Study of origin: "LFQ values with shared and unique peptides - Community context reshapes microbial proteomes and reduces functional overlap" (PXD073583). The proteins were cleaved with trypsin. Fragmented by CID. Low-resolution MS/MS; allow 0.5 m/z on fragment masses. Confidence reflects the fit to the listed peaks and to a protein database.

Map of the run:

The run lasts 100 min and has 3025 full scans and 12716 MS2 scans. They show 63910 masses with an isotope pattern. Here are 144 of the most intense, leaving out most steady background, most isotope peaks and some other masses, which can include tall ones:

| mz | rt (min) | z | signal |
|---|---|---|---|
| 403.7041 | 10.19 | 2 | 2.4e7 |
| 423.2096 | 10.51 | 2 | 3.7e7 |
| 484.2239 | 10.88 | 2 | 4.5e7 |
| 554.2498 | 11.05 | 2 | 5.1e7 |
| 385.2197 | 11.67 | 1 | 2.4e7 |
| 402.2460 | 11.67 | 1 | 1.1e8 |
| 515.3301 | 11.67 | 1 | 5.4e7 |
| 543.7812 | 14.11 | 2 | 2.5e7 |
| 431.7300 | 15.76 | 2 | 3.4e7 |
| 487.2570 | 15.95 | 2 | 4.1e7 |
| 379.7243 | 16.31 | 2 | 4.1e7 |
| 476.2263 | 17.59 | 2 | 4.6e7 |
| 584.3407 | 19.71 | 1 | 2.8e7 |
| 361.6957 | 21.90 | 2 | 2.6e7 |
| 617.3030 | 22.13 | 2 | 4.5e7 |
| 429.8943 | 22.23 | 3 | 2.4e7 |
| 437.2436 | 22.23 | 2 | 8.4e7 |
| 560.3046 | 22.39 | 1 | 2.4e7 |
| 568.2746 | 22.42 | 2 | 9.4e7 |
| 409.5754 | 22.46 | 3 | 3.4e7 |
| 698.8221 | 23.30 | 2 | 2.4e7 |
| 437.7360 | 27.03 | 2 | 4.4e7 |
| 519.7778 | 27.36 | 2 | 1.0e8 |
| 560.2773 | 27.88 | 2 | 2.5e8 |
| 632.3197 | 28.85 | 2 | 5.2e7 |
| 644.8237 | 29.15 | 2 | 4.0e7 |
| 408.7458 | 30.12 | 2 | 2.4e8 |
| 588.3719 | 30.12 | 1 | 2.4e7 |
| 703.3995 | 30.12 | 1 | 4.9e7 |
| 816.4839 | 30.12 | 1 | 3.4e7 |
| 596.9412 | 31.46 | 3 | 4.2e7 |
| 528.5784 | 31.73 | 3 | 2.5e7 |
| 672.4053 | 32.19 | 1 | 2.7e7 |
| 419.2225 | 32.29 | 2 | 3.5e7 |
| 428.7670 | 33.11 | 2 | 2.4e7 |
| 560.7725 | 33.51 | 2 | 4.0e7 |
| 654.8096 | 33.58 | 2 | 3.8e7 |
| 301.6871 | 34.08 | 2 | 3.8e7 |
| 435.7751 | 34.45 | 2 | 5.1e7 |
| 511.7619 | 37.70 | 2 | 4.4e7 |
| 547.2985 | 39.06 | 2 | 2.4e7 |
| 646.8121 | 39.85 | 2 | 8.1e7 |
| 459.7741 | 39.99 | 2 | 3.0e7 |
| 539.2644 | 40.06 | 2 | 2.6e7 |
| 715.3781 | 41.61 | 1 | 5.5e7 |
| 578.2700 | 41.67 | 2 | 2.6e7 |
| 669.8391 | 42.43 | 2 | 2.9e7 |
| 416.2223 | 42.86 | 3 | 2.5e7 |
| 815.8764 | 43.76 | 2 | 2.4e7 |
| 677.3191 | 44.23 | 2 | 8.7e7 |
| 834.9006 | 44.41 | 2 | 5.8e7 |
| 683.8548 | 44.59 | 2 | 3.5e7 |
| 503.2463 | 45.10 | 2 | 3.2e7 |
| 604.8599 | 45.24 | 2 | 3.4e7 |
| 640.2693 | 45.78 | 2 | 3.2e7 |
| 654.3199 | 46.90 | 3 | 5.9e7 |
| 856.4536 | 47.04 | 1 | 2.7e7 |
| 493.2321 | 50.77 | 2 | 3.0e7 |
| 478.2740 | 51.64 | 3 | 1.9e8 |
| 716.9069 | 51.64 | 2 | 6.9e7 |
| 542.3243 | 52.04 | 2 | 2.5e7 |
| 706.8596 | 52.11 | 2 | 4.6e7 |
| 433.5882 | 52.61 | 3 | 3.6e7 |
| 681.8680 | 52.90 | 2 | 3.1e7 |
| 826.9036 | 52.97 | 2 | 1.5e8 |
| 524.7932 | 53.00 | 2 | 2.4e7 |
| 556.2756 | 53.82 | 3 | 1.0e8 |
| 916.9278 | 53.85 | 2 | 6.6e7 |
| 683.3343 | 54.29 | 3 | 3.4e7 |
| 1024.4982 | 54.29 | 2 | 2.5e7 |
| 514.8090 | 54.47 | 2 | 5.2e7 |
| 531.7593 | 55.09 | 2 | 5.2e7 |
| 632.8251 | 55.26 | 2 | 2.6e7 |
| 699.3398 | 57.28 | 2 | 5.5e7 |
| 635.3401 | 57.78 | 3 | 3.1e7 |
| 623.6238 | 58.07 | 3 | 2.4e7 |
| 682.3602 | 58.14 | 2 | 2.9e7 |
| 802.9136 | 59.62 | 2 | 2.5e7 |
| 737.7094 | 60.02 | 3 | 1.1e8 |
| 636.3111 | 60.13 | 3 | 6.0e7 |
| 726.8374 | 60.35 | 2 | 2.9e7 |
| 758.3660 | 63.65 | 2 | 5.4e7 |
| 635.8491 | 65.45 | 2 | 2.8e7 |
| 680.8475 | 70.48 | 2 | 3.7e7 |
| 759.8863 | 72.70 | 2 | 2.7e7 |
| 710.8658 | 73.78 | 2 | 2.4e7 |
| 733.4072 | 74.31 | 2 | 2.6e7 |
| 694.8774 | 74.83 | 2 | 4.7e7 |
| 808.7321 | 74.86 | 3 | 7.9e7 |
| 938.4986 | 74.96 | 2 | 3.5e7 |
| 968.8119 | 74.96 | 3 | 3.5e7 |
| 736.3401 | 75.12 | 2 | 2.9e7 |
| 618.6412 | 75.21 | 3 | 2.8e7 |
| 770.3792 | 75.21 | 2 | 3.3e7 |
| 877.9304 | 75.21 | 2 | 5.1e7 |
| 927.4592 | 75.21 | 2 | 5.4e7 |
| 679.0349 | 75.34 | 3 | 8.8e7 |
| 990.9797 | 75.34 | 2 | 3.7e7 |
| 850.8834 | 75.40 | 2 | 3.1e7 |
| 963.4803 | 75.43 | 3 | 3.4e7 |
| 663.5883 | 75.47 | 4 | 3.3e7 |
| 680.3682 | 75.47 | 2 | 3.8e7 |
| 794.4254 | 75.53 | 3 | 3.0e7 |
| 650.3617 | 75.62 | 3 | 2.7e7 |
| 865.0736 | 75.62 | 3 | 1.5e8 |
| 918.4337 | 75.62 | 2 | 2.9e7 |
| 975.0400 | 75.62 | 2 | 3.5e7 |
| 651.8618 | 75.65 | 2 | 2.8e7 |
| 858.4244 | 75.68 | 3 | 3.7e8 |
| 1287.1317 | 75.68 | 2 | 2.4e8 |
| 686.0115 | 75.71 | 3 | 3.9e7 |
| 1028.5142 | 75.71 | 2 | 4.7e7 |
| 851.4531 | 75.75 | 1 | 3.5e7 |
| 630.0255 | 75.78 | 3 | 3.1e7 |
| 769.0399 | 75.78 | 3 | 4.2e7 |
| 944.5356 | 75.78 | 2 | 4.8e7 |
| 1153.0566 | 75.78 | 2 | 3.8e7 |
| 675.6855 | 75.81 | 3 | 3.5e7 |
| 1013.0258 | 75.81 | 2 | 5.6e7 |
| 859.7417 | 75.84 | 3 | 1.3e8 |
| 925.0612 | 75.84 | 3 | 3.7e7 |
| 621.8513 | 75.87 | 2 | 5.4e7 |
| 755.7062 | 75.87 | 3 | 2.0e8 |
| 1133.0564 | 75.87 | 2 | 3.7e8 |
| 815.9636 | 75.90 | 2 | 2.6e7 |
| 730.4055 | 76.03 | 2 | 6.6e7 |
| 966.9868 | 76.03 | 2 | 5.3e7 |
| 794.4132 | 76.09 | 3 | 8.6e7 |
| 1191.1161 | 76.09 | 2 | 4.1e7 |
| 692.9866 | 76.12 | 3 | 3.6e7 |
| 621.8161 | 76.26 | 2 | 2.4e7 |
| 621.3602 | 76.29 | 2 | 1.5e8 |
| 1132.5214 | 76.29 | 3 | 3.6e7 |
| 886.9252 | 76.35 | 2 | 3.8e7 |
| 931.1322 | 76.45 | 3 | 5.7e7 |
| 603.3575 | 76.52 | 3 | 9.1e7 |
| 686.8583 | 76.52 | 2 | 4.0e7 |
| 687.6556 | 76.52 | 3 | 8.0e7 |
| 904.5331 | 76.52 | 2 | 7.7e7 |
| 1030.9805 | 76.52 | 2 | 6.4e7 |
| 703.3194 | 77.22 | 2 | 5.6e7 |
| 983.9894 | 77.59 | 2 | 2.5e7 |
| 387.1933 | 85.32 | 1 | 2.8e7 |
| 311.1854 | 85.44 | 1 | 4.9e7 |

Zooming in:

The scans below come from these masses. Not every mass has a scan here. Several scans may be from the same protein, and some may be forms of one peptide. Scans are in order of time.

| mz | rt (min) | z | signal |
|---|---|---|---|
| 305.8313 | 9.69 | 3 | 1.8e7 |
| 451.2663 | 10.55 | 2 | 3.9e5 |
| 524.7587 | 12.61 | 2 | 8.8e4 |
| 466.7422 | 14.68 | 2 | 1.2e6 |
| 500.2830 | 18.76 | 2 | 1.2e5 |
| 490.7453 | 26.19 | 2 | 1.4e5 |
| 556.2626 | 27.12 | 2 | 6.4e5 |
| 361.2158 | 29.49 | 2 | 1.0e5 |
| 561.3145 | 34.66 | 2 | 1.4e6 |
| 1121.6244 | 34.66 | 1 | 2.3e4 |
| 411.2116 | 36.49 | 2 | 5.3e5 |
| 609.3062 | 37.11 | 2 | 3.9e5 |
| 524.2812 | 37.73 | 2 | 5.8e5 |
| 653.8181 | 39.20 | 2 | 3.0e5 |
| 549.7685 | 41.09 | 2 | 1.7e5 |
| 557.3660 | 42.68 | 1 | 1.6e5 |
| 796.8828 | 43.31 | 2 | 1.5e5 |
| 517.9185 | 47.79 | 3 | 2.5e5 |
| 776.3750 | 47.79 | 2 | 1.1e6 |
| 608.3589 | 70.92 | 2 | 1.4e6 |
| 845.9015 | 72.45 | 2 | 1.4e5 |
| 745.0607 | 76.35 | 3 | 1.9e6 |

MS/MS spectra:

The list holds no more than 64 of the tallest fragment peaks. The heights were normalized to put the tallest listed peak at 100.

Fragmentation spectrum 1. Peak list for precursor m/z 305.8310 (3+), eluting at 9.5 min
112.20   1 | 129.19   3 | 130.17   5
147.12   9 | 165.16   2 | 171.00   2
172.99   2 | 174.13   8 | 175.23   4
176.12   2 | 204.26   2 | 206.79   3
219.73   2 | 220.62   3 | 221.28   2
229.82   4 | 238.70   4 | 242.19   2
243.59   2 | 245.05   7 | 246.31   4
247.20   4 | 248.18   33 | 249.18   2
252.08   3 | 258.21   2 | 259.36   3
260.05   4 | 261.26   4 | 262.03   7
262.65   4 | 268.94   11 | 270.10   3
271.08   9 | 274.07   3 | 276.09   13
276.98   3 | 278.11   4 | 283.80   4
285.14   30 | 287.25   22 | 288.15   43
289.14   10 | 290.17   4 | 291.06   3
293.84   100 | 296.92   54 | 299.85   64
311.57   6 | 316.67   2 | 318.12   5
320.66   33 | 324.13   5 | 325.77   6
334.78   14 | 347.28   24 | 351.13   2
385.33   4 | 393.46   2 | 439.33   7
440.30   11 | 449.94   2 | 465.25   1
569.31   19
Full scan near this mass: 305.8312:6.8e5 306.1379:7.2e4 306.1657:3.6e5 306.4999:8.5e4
Proposed sequence: M[+15.9949]KAFAGFK [40%] or other [60%]
Protein: Polysaccharide pyruvyl transferase family protein (DW833_02305, A0A414B8U3, Anaerobutyricum hallii), if the peptide is right
Fragment assignments:
293.84: y2+
299.85: p-H2O+++
320.66: y6++
248.18: a2+
285.14: y5++
347.28: b3+
569.31: y5+
276.09: b2+ or y2-H2O+
147.12: y1+
174.13: b3++

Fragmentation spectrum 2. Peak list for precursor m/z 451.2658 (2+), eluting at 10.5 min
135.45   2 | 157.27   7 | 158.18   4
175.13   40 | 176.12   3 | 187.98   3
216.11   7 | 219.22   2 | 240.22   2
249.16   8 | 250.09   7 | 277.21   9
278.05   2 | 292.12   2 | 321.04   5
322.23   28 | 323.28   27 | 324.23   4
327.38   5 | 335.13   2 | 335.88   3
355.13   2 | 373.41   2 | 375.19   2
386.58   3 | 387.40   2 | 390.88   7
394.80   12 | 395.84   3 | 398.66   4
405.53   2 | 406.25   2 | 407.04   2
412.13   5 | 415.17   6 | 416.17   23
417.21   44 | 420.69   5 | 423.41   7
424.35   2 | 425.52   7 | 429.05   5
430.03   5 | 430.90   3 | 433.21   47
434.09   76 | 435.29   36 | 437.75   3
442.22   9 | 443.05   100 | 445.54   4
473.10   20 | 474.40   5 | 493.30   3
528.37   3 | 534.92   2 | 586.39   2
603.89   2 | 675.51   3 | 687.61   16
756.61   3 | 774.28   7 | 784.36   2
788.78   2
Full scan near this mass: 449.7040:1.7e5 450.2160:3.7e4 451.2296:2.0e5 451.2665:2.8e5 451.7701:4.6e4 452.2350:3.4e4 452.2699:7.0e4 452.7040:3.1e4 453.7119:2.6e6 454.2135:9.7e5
Proposed sequence: no peptide assigned

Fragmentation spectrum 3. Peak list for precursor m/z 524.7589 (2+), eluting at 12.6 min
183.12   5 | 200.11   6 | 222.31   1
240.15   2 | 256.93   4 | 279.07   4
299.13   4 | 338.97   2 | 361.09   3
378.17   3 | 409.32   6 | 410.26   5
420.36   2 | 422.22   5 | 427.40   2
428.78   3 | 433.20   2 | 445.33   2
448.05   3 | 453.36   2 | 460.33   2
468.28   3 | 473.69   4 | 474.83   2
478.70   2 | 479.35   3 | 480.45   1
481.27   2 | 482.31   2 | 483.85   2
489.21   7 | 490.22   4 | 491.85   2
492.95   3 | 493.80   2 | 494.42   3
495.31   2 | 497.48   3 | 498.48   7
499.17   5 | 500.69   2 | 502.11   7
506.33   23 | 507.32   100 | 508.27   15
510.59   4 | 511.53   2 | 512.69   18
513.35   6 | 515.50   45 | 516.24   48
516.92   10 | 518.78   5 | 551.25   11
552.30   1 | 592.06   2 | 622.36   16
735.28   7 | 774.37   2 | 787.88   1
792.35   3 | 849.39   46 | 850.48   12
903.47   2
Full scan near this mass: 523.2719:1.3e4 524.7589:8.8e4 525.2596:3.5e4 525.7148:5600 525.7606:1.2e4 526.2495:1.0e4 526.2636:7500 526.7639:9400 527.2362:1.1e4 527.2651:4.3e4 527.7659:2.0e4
Proposed sequence: AQGGLAEM[+15.9949]QK [99%]
Protein: Phosphoserine aminotransferase (serC, A0A1M5SUI0, Butyrivibrio fibrisolvens)
Fragment assignments:
516.24: p-H2O++
849.39: y8+
622.36: y5+
850.48: y8+ isotope
551.25: y4+
489.21: y9++
735.28: y6+
200.11: b2+
409.32: b5-H2O+
422.22: y3+
183.12: b2-NH3+
792.35: y7+
240.15: b3-NH3+
552.30: y4+ isotope

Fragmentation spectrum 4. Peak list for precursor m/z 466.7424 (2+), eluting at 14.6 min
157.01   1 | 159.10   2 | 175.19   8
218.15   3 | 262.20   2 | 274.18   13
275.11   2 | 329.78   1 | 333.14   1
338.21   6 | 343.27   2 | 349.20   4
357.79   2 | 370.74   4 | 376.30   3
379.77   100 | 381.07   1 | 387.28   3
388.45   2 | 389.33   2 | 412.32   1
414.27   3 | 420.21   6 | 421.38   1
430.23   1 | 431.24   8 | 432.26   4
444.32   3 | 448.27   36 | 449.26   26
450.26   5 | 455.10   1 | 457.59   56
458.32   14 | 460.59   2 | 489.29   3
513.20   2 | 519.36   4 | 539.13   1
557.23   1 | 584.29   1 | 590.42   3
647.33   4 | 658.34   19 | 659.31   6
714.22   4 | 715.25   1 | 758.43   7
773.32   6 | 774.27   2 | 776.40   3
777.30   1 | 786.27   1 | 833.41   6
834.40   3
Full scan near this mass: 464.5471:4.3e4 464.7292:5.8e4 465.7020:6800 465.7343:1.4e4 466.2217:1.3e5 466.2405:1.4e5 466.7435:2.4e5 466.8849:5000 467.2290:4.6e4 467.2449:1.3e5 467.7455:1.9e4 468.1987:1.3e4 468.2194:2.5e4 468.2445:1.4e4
Proposed sequence: VGEQVASDK [90%]
Protein: PmbA protein (SAMN02745229_01035, A0A1M5WJE8, Butyrivibrio fibrisolvens)
Fragment assignments:
379.77: y7-H2O++
457.59: p-H2O++
420.21: y4+
833.41: y8+
349.20: y3+
647.33: y6+
519.36: y5+
776.40: y7+
414.27: b4+
834.40: y8+ isotope
513.20: b5+
262.20: y2+
777.30: y7+ isotope
584.29: b6+
421.38: y4+ isotope

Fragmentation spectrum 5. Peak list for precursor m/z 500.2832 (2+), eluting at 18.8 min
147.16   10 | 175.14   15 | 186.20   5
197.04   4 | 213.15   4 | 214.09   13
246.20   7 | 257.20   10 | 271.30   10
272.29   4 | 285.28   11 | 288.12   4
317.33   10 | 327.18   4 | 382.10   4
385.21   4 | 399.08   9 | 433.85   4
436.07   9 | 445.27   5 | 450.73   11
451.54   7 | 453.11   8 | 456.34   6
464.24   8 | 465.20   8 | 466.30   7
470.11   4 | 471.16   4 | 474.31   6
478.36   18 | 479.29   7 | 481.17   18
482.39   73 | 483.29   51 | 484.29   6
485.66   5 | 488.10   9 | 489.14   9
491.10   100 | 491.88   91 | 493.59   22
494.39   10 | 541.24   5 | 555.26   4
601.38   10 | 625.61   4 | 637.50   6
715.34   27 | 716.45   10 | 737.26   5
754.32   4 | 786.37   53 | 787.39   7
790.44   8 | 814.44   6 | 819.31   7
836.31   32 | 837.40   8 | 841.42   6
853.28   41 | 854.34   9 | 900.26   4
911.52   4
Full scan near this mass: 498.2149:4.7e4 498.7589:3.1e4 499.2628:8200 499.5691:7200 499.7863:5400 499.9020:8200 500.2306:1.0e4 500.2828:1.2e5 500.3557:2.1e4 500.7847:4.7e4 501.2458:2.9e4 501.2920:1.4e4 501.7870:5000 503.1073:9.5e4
Proposed sequence: VNANVGQAVK [99%]
Protein: Biotin-requiring enzyme (SAMN02745229_02301, A0A1M5ZIS0, Butyrivibrio fibrisolvens)
Fragment assignments:
491.10: p-H2O++
786.37: y8+
853.28: b9+
836.31: b9-NH3+
715.34: y7+
481.17: b5-NH3+
214.09: b2+
450.73: y9++
285.28: b3+
257.20: a3+
601.38: y6+
317.33: y3+
147.16: y1+
716.45: y7+ isotope
399.08: b4+
854.34: b9+ isotope
837.40: b9-NH3+ isotope
246.20: y2+
787.39: y8+ isotope
445.27: y4+
186.20: a2+
737.26: b8-NH3+
382.10: b4-NH3+
555.26: b6+
754.32: b8+
197.04: b2-NH3+

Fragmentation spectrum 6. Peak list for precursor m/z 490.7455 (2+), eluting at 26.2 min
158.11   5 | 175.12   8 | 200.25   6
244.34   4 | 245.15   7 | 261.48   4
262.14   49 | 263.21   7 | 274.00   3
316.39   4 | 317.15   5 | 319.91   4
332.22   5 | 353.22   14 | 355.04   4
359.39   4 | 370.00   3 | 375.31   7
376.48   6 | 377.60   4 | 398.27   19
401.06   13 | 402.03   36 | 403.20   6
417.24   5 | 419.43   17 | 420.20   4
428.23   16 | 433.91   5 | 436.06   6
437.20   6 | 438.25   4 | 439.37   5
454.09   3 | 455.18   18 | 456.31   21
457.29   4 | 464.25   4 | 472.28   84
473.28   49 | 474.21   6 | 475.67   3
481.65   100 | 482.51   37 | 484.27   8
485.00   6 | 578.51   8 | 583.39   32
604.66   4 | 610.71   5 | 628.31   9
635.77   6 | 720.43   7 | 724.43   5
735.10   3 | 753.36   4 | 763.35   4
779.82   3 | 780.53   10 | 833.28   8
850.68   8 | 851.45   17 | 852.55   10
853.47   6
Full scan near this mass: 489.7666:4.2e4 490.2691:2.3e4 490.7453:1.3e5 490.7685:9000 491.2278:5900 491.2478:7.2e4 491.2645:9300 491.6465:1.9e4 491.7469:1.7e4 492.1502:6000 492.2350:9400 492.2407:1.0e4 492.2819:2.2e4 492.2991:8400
Proposed sequence: none found

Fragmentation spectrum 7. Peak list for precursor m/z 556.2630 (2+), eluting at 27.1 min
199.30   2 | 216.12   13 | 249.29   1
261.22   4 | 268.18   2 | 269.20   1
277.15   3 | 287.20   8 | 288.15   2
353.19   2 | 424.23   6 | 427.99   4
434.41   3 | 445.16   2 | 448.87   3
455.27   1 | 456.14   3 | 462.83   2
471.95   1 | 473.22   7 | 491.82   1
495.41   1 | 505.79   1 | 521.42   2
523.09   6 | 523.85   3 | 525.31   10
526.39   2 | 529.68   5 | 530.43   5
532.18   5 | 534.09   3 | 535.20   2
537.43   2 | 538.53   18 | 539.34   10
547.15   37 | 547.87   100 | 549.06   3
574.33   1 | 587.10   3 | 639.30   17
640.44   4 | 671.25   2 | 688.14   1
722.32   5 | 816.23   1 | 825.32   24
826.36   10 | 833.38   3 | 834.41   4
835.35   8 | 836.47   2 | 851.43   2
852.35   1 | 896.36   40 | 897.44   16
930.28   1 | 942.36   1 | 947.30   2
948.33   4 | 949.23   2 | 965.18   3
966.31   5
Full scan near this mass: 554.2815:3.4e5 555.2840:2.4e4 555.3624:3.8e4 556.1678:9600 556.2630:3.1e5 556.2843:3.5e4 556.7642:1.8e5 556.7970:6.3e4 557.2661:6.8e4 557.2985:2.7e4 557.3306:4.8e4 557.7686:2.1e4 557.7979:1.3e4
Proposed sequence: TNAWNTYNK [99%]
Protein: M18 family aminopeptidase (SAMN02745229_02352, A0A1M5ZKM1, Butyrivibrio fibrisolvens)
Fragment assignments:
896.36: y7+
547.15: p-H2O++
825.32: y6+
639.30: y5+
897.44: y7+ isotope
216.12: b2+
525.31: y4+
826.36: y6+ isotope
287.20: b3+
473.22: b4+
424.23: y3+
640.44: y5+ isotope
261.22: y2+
834.41: b7-NH3+
948.33: b8-NH3+
456.14: b4-NH3+
833.38: b7-H2O+
448.87: y7++
526.39: y4+ isotope
671.25: b6-NH3+
949.23: b8-NH3+ isotope

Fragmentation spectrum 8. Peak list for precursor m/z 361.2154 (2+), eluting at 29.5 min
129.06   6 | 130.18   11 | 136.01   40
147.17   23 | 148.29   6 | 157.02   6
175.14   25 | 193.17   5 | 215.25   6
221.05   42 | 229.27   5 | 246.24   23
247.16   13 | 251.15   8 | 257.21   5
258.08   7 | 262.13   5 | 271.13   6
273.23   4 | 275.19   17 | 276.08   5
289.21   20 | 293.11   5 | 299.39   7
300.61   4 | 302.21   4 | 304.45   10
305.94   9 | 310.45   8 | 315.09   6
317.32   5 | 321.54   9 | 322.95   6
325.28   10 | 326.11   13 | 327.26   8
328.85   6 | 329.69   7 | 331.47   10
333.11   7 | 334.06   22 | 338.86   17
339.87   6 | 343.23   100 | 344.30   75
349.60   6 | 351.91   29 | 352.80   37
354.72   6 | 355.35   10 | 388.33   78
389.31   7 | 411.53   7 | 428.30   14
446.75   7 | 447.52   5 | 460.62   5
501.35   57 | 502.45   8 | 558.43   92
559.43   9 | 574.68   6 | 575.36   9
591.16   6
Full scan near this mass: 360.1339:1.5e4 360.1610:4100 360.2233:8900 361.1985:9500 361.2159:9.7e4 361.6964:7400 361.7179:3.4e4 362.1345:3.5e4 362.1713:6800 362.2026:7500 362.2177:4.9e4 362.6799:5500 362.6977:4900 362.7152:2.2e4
Proposed sequence: YGIAAVK [90%]
Protein: Helicase conserved C-terminal domain-containing protein (SAMN05216463_103121, A0A1M6SCV8, Xylanibacter ruminicola)
Fragment assignments:
558.43: y6+
388.33: y4+
501.35: y5+
221.05: b2+
147.17: y1+
246.24: y2+
130.18: y1-NH3+
559.43: y6+ isotope
575.36: b6+
502.45: y5+ isotope
389.31: y4+ isotope
317.32: y3+
193.17: a2+

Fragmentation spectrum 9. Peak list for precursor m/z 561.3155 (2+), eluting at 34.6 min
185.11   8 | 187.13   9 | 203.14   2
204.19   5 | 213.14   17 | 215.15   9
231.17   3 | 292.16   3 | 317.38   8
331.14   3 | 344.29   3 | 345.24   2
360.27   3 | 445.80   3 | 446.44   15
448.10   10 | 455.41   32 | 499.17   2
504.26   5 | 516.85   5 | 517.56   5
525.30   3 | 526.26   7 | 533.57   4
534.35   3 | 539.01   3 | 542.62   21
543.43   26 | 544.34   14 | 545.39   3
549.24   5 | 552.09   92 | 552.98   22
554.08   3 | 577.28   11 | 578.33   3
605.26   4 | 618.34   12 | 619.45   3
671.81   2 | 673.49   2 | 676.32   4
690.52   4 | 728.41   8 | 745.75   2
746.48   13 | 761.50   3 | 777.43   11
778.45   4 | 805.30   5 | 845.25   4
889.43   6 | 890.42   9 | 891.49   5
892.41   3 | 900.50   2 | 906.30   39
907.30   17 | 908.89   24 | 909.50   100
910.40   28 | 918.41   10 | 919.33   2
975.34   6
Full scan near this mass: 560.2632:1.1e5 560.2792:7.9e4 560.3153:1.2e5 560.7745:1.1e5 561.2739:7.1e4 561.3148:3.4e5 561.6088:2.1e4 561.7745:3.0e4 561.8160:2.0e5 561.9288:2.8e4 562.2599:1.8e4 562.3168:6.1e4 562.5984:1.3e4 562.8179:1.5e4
Proposed sequence: IVYQTAELGK [99%]
Protein: M18 family aminopeptidase (SAMN02745229_02352, A0A1M5ZKM1, Butyrivibrio fibrisolvens)
Fragment assignments:
909.50: y8+
552.09: p-H2O++
455.41: y8++
910.40: y8+ isotope
213.14: b2+
446.44: y4+ or y8-H2O++
746.48: y7+
618.34: y6+
577.28: a5+
777.43: a7+
918.41: b8+
187.13: y2-NH3+
728.41: y7-H2O+
185.11: a2+
317.38: y3+
204.19: y2+
805.30: b7+
504.26: b4+
676.32: b6+
605.26: b5+
619.45: y6+ isotope
900.50: b8-H2O+
919.33: b8+ isotope

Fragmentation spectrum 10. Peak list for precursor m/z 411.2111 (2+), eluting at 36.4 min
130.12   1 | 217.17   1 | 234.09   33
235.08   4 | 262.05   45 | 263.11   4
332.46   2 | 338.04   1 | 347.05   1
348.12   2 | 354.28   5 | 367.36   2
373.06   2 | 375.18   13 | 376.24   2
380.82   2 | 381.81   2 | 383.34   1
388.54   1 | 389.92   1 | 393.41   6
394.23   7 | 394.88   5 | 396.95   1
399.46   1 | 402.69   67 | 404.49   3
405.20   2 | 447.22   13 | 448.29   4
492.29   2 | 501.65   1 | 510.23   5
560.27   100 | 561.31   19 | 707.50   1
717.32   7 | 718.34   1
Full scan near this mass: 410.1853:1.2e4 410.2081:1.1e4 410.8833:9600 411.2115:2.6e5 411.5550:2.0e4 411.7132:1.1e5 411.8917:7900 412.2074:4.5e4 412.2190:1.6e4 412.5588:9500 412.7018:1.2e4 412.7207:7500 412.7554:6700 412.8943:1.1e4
Proposed sequence: NFLDNAK [65%] or other [35%]
Protein: M18 family aminopeptidase (SAMN02745229_02352, A0A1M5ZKM1, Butyrivibrio fibrisolvens), if the peptide is right
Fragment assignments:
560.27: y5+
262.05: b2+
234.09: a2+
561.31: y5+ isotope
447.22: y4+
375.18: b3+
354.28: y6++
448.29: y4+ isotope
376.24: b3+ isotope

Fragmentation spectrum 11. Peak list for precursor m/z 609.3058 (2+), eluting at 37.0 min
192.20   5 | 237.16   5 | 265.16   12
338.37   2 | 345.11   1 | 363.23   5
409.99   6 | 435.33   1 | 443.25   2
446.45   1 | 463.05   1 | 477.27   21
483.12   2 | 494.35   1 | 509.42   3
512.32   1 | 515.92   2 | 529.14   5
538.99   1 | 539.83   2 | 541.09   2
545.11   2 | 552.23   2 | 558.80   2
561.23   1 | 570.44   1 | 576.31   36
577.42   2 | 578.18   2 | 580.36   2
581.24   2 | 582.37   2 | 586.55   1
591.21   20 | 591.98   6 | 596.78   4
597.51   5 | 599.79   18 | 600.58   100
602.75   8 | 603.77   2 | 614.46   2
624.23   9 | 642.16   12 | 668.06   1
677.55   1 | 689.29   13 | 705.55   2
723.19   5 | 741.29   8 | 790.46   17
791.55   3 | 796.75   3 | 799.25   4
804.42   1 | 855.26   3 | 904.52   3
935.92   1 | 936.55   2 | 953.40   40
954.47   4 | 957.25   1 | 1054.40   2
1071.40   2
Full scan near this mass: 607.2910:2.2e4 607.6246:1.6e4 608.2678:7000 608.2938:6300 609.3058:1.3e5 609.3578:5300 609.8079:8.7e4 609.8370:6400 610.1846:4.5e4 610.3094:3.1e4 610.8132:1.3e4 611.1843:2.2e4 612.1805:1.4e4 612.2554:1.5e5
Proposed sequence: YTYTLVNSEK [99%]
Protein: PmbA protein (SAMN02745229_01035, A0A1M5WJE8, Butyrivibrio fibrisolvens)
Fragment assignments:
600.58: p-H2O++
953.40: y8+
576.31: y5+
477.27: y4+
790.46: y7+
689.29: y6+
265.16: b2+
642.16: b5+
624.23: b5-H2O+
741.29: b6+
409.99: b3-H2O+
529.14: b4+
363.23: y3+
237.16: a2+
954.47: y8+ isotope
791.55: y7+ isotope
855.26: b7+
1071.40: b9+
577.42: y5+ isotope
936.55: y8-NH3+

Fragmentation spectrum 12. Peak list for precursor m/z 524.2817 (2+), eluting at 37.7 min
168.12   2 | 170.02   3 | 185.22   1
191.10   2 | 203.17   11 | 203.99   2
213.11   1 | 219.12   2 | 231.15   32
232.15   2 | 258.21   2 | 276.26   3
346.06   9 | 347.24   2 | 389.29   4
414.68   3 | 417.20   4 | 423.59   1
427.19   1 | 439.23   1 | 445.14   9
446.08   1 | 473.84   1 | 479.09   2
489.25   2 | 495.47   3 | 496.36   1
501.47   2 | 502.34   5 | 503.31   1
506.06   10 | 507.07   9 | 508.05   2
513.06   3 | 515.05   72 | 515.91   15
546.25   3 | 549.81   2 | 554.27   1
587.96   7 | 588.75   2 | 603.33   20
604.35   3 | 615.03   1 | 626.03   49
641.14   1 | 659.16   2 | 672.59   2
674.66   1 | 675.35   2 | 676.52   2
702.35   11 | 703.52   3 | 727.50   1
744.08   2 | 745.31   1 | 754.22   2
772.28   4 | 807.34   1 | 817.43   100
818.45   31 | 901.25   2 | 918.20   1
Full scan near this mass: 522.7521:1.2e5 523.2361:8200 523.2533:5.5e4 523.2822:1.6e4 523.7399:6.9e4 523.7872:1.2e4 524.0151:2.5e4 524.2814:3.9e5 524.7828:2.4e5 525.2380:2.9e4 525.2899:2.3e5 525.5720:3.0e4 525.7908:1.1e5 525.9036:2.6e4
Proposed sequence: TEDVTLIEK [99%]
Protein: PmbA protein (SAMN02745229_01035, A0A1M5WJE8, Butyrivibrio fibrisolvens)
Fragment assignments:
817.43: y7+
515.05: p-H2O++
231.15: b2+
818.45: y7+ isotope
603.33: y5+
203.17: a2+
702.35: y6+
346.06: b3+
445.14: b4+
502.34: y4+
772.28: b7+
389.29: y3+
417.20: a4+
703.52: y6+ isotope
546.25: b5+
276.26: y2+
604.35: y5+ isotope
901.25: b8+
659.16: b6+
446.08: b4+ isotope
503.31: y4+ isotope

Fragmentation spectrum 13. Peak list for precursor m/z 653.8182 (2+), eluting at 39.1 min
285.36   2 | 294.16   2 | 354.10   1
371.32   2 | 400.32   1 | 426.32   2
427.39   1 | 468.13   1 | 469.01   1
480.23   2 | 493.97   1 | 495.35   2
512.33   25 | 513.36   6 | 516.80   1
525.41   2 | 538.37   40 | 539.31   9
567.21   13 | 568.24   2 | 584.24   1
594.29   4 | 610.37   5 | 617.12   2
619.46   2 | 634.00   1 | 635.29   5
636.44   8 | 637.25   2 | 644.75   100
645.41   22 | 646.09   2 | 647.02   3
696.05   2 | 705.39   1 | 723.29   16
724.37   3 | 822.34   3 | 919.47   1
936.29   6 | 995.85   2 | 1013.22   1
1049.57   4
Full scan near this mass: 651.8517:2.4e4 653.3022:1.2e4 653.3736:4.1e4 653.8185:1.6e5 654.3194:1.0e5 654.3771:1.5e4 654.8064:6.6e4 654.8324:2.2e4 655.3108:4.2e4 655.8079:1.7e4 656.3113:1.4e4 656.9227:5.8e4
Proposed sequence: QEINVENGEFK [99%]
Protein: PmbA protein (SAMN02745229_01035, A0A1M5WJE8, Butyrivibrio fibrisolvens)
Fragment assignments:
644.75: p-H2O++
723.29: y6+
567.21: b5-NH3+
936.29: y8+
594.29: y5+
1049.57: y9+
822.34: y7+
724.37: y6+ isotope
480.23: y4+
525.41: y9++
294.16: y2+
568.24: b5-NH3+ isotope
584.24: b5+

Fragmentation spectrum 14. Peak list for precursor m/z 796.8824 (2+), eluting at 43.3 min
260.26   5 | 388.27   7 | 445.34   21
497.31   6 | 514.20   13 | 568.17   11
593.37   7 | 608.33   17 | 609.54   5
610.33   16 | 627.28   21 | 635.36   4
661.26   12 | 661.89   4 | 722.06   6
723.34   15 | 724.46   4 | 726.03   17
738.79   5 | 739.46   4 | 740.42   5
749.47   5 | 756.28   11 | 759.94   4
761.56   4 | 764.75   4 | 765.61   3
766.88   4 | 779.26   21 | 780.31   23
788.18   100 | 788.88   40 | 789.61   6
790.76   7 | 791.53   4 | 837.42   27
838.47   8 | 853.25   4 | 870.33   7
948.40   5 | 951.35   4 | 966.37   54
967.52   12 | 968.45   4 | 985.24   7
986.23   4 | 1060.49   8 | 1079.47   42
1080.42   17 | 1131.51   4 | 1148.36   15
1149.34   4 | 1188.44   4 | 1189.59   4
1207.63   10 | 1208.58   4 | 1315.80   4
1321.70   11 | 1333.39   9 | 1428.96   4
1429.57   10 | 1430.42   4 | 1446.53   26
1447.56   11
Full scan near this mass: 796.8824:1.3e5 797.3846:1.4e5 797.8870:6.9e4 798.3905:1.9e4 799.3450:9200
Proposed sequence: AAENQLENDYGGALK [99%]
Protein: DNA helicase-2 / ATP-dependent DNA helicase PcrA (SAMN02745229_01628, A0A1M5YNK4, Butyrivibrio fibrisolvens)
Fragment assignments:
788.18: p-H2O++
966.37: y9+
1079.47: y10+
837.42: y8+
1446.53: b14+
627.28: b6+
445.34: y5+
608.33: y6+
1080.42: y10+ isotope
726.03: y13++
610.33: b6-NH3+
1148.36: b10+
723.34: y7+
514.20: b5+
967.52: y9+ isotope
661.26: y12++
756.28: b7+
1447.56: b14+ isotope
1321.70: y12+
1429.57: b14-NH3+
1207.63: y11+
1333.39: b13+
838.47: y8+ isotope
388.27: y4+
870.33: b8+
497.31: b5-NH3+
948.40: y9-H2O+
260.26: y2+
724.46: y7+ isotope
1131.51: b10-NH3+
1208.58: y11+ isotope
761.56: y14++
1430.42: b14-NH3+ isotope
1188.44: b11-NH3+
1149.34: b10+ isotope
853.25: b8-NH3+

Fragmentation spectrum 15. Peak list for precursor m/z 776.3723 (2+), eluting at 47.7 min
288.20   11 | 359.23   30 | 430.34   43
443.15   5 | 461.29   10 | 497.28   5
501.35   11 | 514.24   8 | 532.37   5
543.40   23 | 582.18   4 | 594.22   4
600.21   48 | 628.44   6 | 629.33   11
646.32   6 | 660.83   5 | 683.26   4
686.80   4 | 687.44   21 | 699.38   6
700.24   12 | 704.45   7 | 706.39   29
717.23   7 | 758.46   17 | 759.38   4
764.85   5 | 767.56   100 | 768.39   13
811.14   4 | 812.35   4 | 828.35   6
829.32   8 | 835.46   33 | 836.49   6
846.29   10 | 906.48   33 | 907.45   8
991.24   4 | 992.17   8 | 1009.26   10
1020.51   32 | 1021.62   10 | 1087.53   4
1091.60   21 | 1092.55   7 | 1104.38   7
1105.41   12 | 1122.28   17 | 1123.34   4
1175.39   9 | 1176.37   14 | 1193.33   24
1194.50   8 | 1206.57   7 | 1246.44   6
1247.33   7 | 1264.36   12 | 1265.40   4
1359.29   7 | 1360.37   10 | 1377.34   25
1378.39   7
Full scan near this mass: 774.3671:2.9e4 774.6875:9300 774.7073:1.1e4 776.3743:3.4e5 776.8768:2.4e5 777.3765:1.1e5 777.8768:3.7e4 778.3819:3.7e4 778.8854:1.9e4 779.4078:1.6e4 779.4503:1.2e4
Proposed sequence: SGSNDANAEYLAAIR [99%]
Protein: M18 family aminopeptidase (SAMN02745229_02352, A0A1M5ZKM1, Butyrivibrio fibrisolvens)
Fragment assignments:
767.56: p-H2O++
430.34: y4+
835.46: y7+
906.48: y8+
1020.51: y9+
359.23: y3+
706.39: y6+
543.40: y5+
1091.60: y10+
1176.37: b12-NH3+
1105.41: b11-NH3+
700.24: b8-NH3+
288.20: y2+
1021.62: y9+ isotope
461.29: b5+
1009.26: b10+
846.29: b9+
1175.39: b12-H2O+
907.45: y8+ isotope
514.24: b6-H2O+
829.32: b9-NH3+
1104.38: b11-H2O+
717.23: b8+
1092.55: y10+ isotope
1206.57: y11+
704.45: y13++
836.49: y7+ isotope
828.35: b9-H2O+
1246.44: b13-H2O+
646.32: b7+
699.38: b8-H2O+
660.83: y12++
443.15: b5-H2O+

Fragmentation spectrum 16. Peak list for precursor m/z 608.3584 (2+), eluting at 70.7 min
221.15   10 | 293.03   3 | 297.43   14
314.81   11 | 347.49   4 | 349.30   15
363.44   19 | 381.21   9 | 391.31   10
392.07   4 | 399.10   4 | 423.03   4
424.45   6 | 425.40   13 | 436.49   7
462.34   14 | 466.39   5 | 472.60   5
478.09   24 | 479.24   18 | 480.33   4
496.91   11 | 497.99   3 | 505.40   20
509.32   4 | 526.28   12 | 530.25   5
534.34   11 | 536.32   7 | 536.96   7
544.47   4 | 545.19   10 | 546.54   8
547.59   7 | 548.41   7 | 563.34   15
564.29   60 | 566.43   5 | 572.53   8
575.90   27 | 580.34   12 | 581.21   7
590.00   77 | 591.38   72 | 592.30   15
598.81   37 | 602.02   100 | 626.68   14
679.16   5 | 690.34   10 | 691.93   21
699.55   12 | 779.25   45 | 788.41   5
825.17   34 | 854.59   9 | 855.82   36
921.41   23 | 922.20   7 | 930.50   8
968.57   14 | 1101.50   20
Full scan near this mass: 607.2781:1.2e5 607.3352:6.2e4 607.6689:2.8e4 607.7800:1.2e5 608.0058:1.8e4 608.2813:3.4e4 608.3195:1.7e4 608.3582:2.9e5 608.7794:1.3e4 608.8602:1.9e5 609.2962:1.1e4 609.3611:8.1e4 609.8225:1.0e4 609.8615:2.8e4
Proposed sequence: unknown

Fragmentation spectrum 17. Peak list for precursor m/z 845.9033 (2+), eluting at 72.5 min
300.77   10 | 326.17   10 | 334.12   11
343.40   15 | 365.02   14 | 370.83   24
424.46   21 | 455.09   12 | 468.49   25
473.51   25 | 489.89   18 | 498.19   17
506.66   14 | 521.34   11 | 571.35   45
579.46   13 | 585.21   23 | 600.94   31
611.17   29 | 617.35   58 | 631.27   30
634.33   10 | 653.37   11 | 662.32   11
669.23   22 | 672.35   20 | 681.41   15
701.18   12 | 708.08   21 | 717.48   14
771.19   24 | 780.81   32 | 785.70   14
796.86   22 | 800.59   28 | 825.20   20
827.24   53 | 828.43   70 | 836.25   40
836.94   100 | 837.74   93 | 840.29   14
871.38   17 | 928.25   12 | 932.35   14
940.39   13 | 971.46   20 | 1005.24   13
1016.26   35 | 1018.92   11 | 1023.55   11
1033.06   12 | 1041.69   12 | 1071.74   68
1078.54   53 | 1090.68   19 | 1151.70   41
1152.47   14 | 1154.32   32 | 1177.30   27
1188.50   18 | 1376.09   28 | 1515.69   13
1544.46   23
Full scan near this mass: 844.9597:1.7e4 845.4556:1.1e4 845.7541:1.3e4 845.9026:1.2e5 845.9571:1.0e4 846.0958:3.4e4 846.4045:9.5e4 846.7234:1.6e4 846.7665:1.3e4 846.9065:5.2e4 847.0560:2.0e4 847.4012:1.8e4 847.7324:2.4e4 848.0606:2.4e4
Proposed sequence: unassigned

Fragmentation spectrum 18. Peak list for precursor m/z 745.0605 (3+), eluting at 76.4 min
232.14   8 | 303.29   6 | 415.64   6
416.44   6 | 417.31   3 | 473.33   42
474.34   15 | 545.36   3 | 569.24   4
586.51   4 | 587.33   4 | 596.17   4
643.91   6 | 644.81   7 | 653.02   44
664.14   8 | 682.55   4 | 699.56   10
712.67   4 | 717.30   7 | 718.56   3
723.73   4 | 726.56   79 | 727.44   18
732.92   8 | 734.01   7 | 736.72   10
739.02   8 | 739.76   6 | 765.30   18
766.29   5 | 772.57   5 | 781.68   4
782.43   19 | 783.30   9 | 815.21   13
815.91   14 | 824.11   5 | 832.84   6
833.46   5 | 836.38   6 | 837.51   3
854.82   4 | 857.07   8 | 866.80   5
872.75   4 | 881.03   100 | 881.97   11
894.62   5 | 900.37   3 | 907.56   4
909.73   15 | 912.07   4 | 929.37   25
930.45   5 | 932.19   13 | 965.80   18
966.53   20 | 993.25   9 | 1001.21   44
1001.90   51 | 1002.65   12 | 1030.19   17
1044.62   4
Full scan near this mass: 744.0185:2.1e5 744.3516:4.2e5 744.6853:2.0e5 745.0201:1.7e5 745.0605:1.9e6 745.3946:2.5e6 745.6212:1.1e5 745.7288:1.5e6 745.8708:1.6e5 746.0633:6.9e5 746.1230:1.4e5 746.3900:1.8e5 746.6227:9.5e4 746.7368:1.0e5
Proposed sequence: LDNLLNVFPDNAASYLGLAGR [99%]
Protein: Zinc-ribbon domain-containing protein (SAMN02745229_02999, A0A1M6AQR2, Butyrivibrio fibrisolvens)
Fragment assignments:
881.03: b16++
726.56: y14++
1001.90: b19++
653.02: y13++
473.33: y5+
929.37: b8+
782.43: b7+
765.30: b7-NH3+
965.80: b18++
1030.19: b20++
909.73: b17++
474.34: y5+ isotope
699.56: b13++
783.30: b7+ isotope
232.14: y2+
303.29: y3+
416.44: y4+
836.38: y8+
832.84: y16++
766.29: b7-NH3+ isotope
930.45: b8+ isotope
907.56: y9+
586.51: y6+
837.51: y8+ isotope

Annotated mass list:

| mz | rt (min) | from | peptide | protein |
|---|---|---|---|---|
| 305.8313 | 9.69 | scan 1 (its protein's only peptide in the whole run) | M[+15.9949]KAFAGFK (only a guess) | Polysaccharide pyruvyl transferase family protein (A0A414B8U3), if the peptide is right (rests on one peptide) |
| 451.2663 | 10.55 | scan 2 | unlabelled | - |
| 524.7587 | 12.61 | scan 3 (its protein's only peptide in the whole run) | AQGGLAEM[+15.9949]QK | serC (rests on one peptide) |
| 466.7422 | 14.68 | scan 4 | VGEQVASDK | PmbA protein (A0A1M5WJE8) |
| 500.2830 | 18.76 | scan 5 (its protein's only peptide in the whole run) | VNANVGQAVK | Biotin-requiring enzyme (A0A1M5ZIS0) (rests on one peptide) |
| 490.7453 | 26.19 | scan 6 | unlabelled | - |
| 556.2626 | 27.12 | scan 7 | TNAWNTYNK | M18 family aminopeptidase (A0A1M5ZKM1) |
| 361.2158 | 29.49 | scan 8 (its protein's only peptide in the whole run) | YGIAAVK | Helicase conserved C-terminal domain-containing protein (A0A1M6SCV8) (rests on one peptide) |
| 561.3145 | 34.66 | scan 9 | IVYQTAELGK | M18 family aminopeptidase (A0A1M5ZKM1) |
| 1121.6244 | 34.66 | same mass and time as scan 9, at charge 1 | IVYQTAELGK | M18 family aminopeptidase (A0A1M5ZKM1) |
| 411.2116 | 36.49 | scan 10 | NFLDNAK (uncertain) | M18 family aminopeptidase (A0A1M5ZKM1), if the peptide is right |
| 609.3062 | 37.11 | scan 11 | YTYTLVNSEK | PmbA protein (A0A1M5WJE8) |
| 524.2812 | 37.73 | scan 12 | TEDVTLIEK | PmbA protein (A0A1M5WJE8) |
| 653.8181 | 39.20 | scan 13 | QEINVENGEFK | PmbA protein (A0A1M5WJE8) |
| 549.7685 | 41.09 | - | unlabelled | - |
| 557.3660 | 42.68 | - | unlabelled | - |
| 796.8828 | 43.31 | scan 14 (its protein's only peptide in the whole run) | AAENQLENDYGGALK | DNA helicase-2 / ATP-dependent DNA helicase PcrA (A0A1M5YNK4) (rests on one peptide) |
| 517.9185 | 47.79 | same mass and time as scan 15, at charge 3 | SGSNDANAEYLAAIR | M18 family aminopeptidase (A0A1M5ZKM1) |
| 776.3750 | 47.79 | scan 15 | SGSNDANAEYLAAIR | M18 family aminopeptidase (A0A1M5ZKM1) |
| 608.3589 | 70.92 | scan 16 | unlabelled | - |
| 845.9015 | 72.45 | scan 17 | unlabelled | - |
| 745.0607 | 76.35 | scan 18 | LDNLLNVFPDNAASYLGLAGR | Zinc-ribbon domain-containing protein (A0A1M6AQR2) |

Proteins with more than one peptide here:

- Scans 4, 11, 12 and 13: 4 peptides of PmbA protein (SAMN02745229_01035, A0A1M5WJE8, Butyrivibrio fibrisolvens). These scans cover residues 23-43, 264-272 and 297-305 of its 432 residues.
- Scans 7, 9 and 15: 3 peptides of M18 family aminopeptidase (SAMN02745229_02352, A0A1M5ZKM1, Butyrivibrio fibrisolvens). These scans cover residues 4-12, 406-420 and 428-437 of its 497 residues. Scan 10 may belong here too.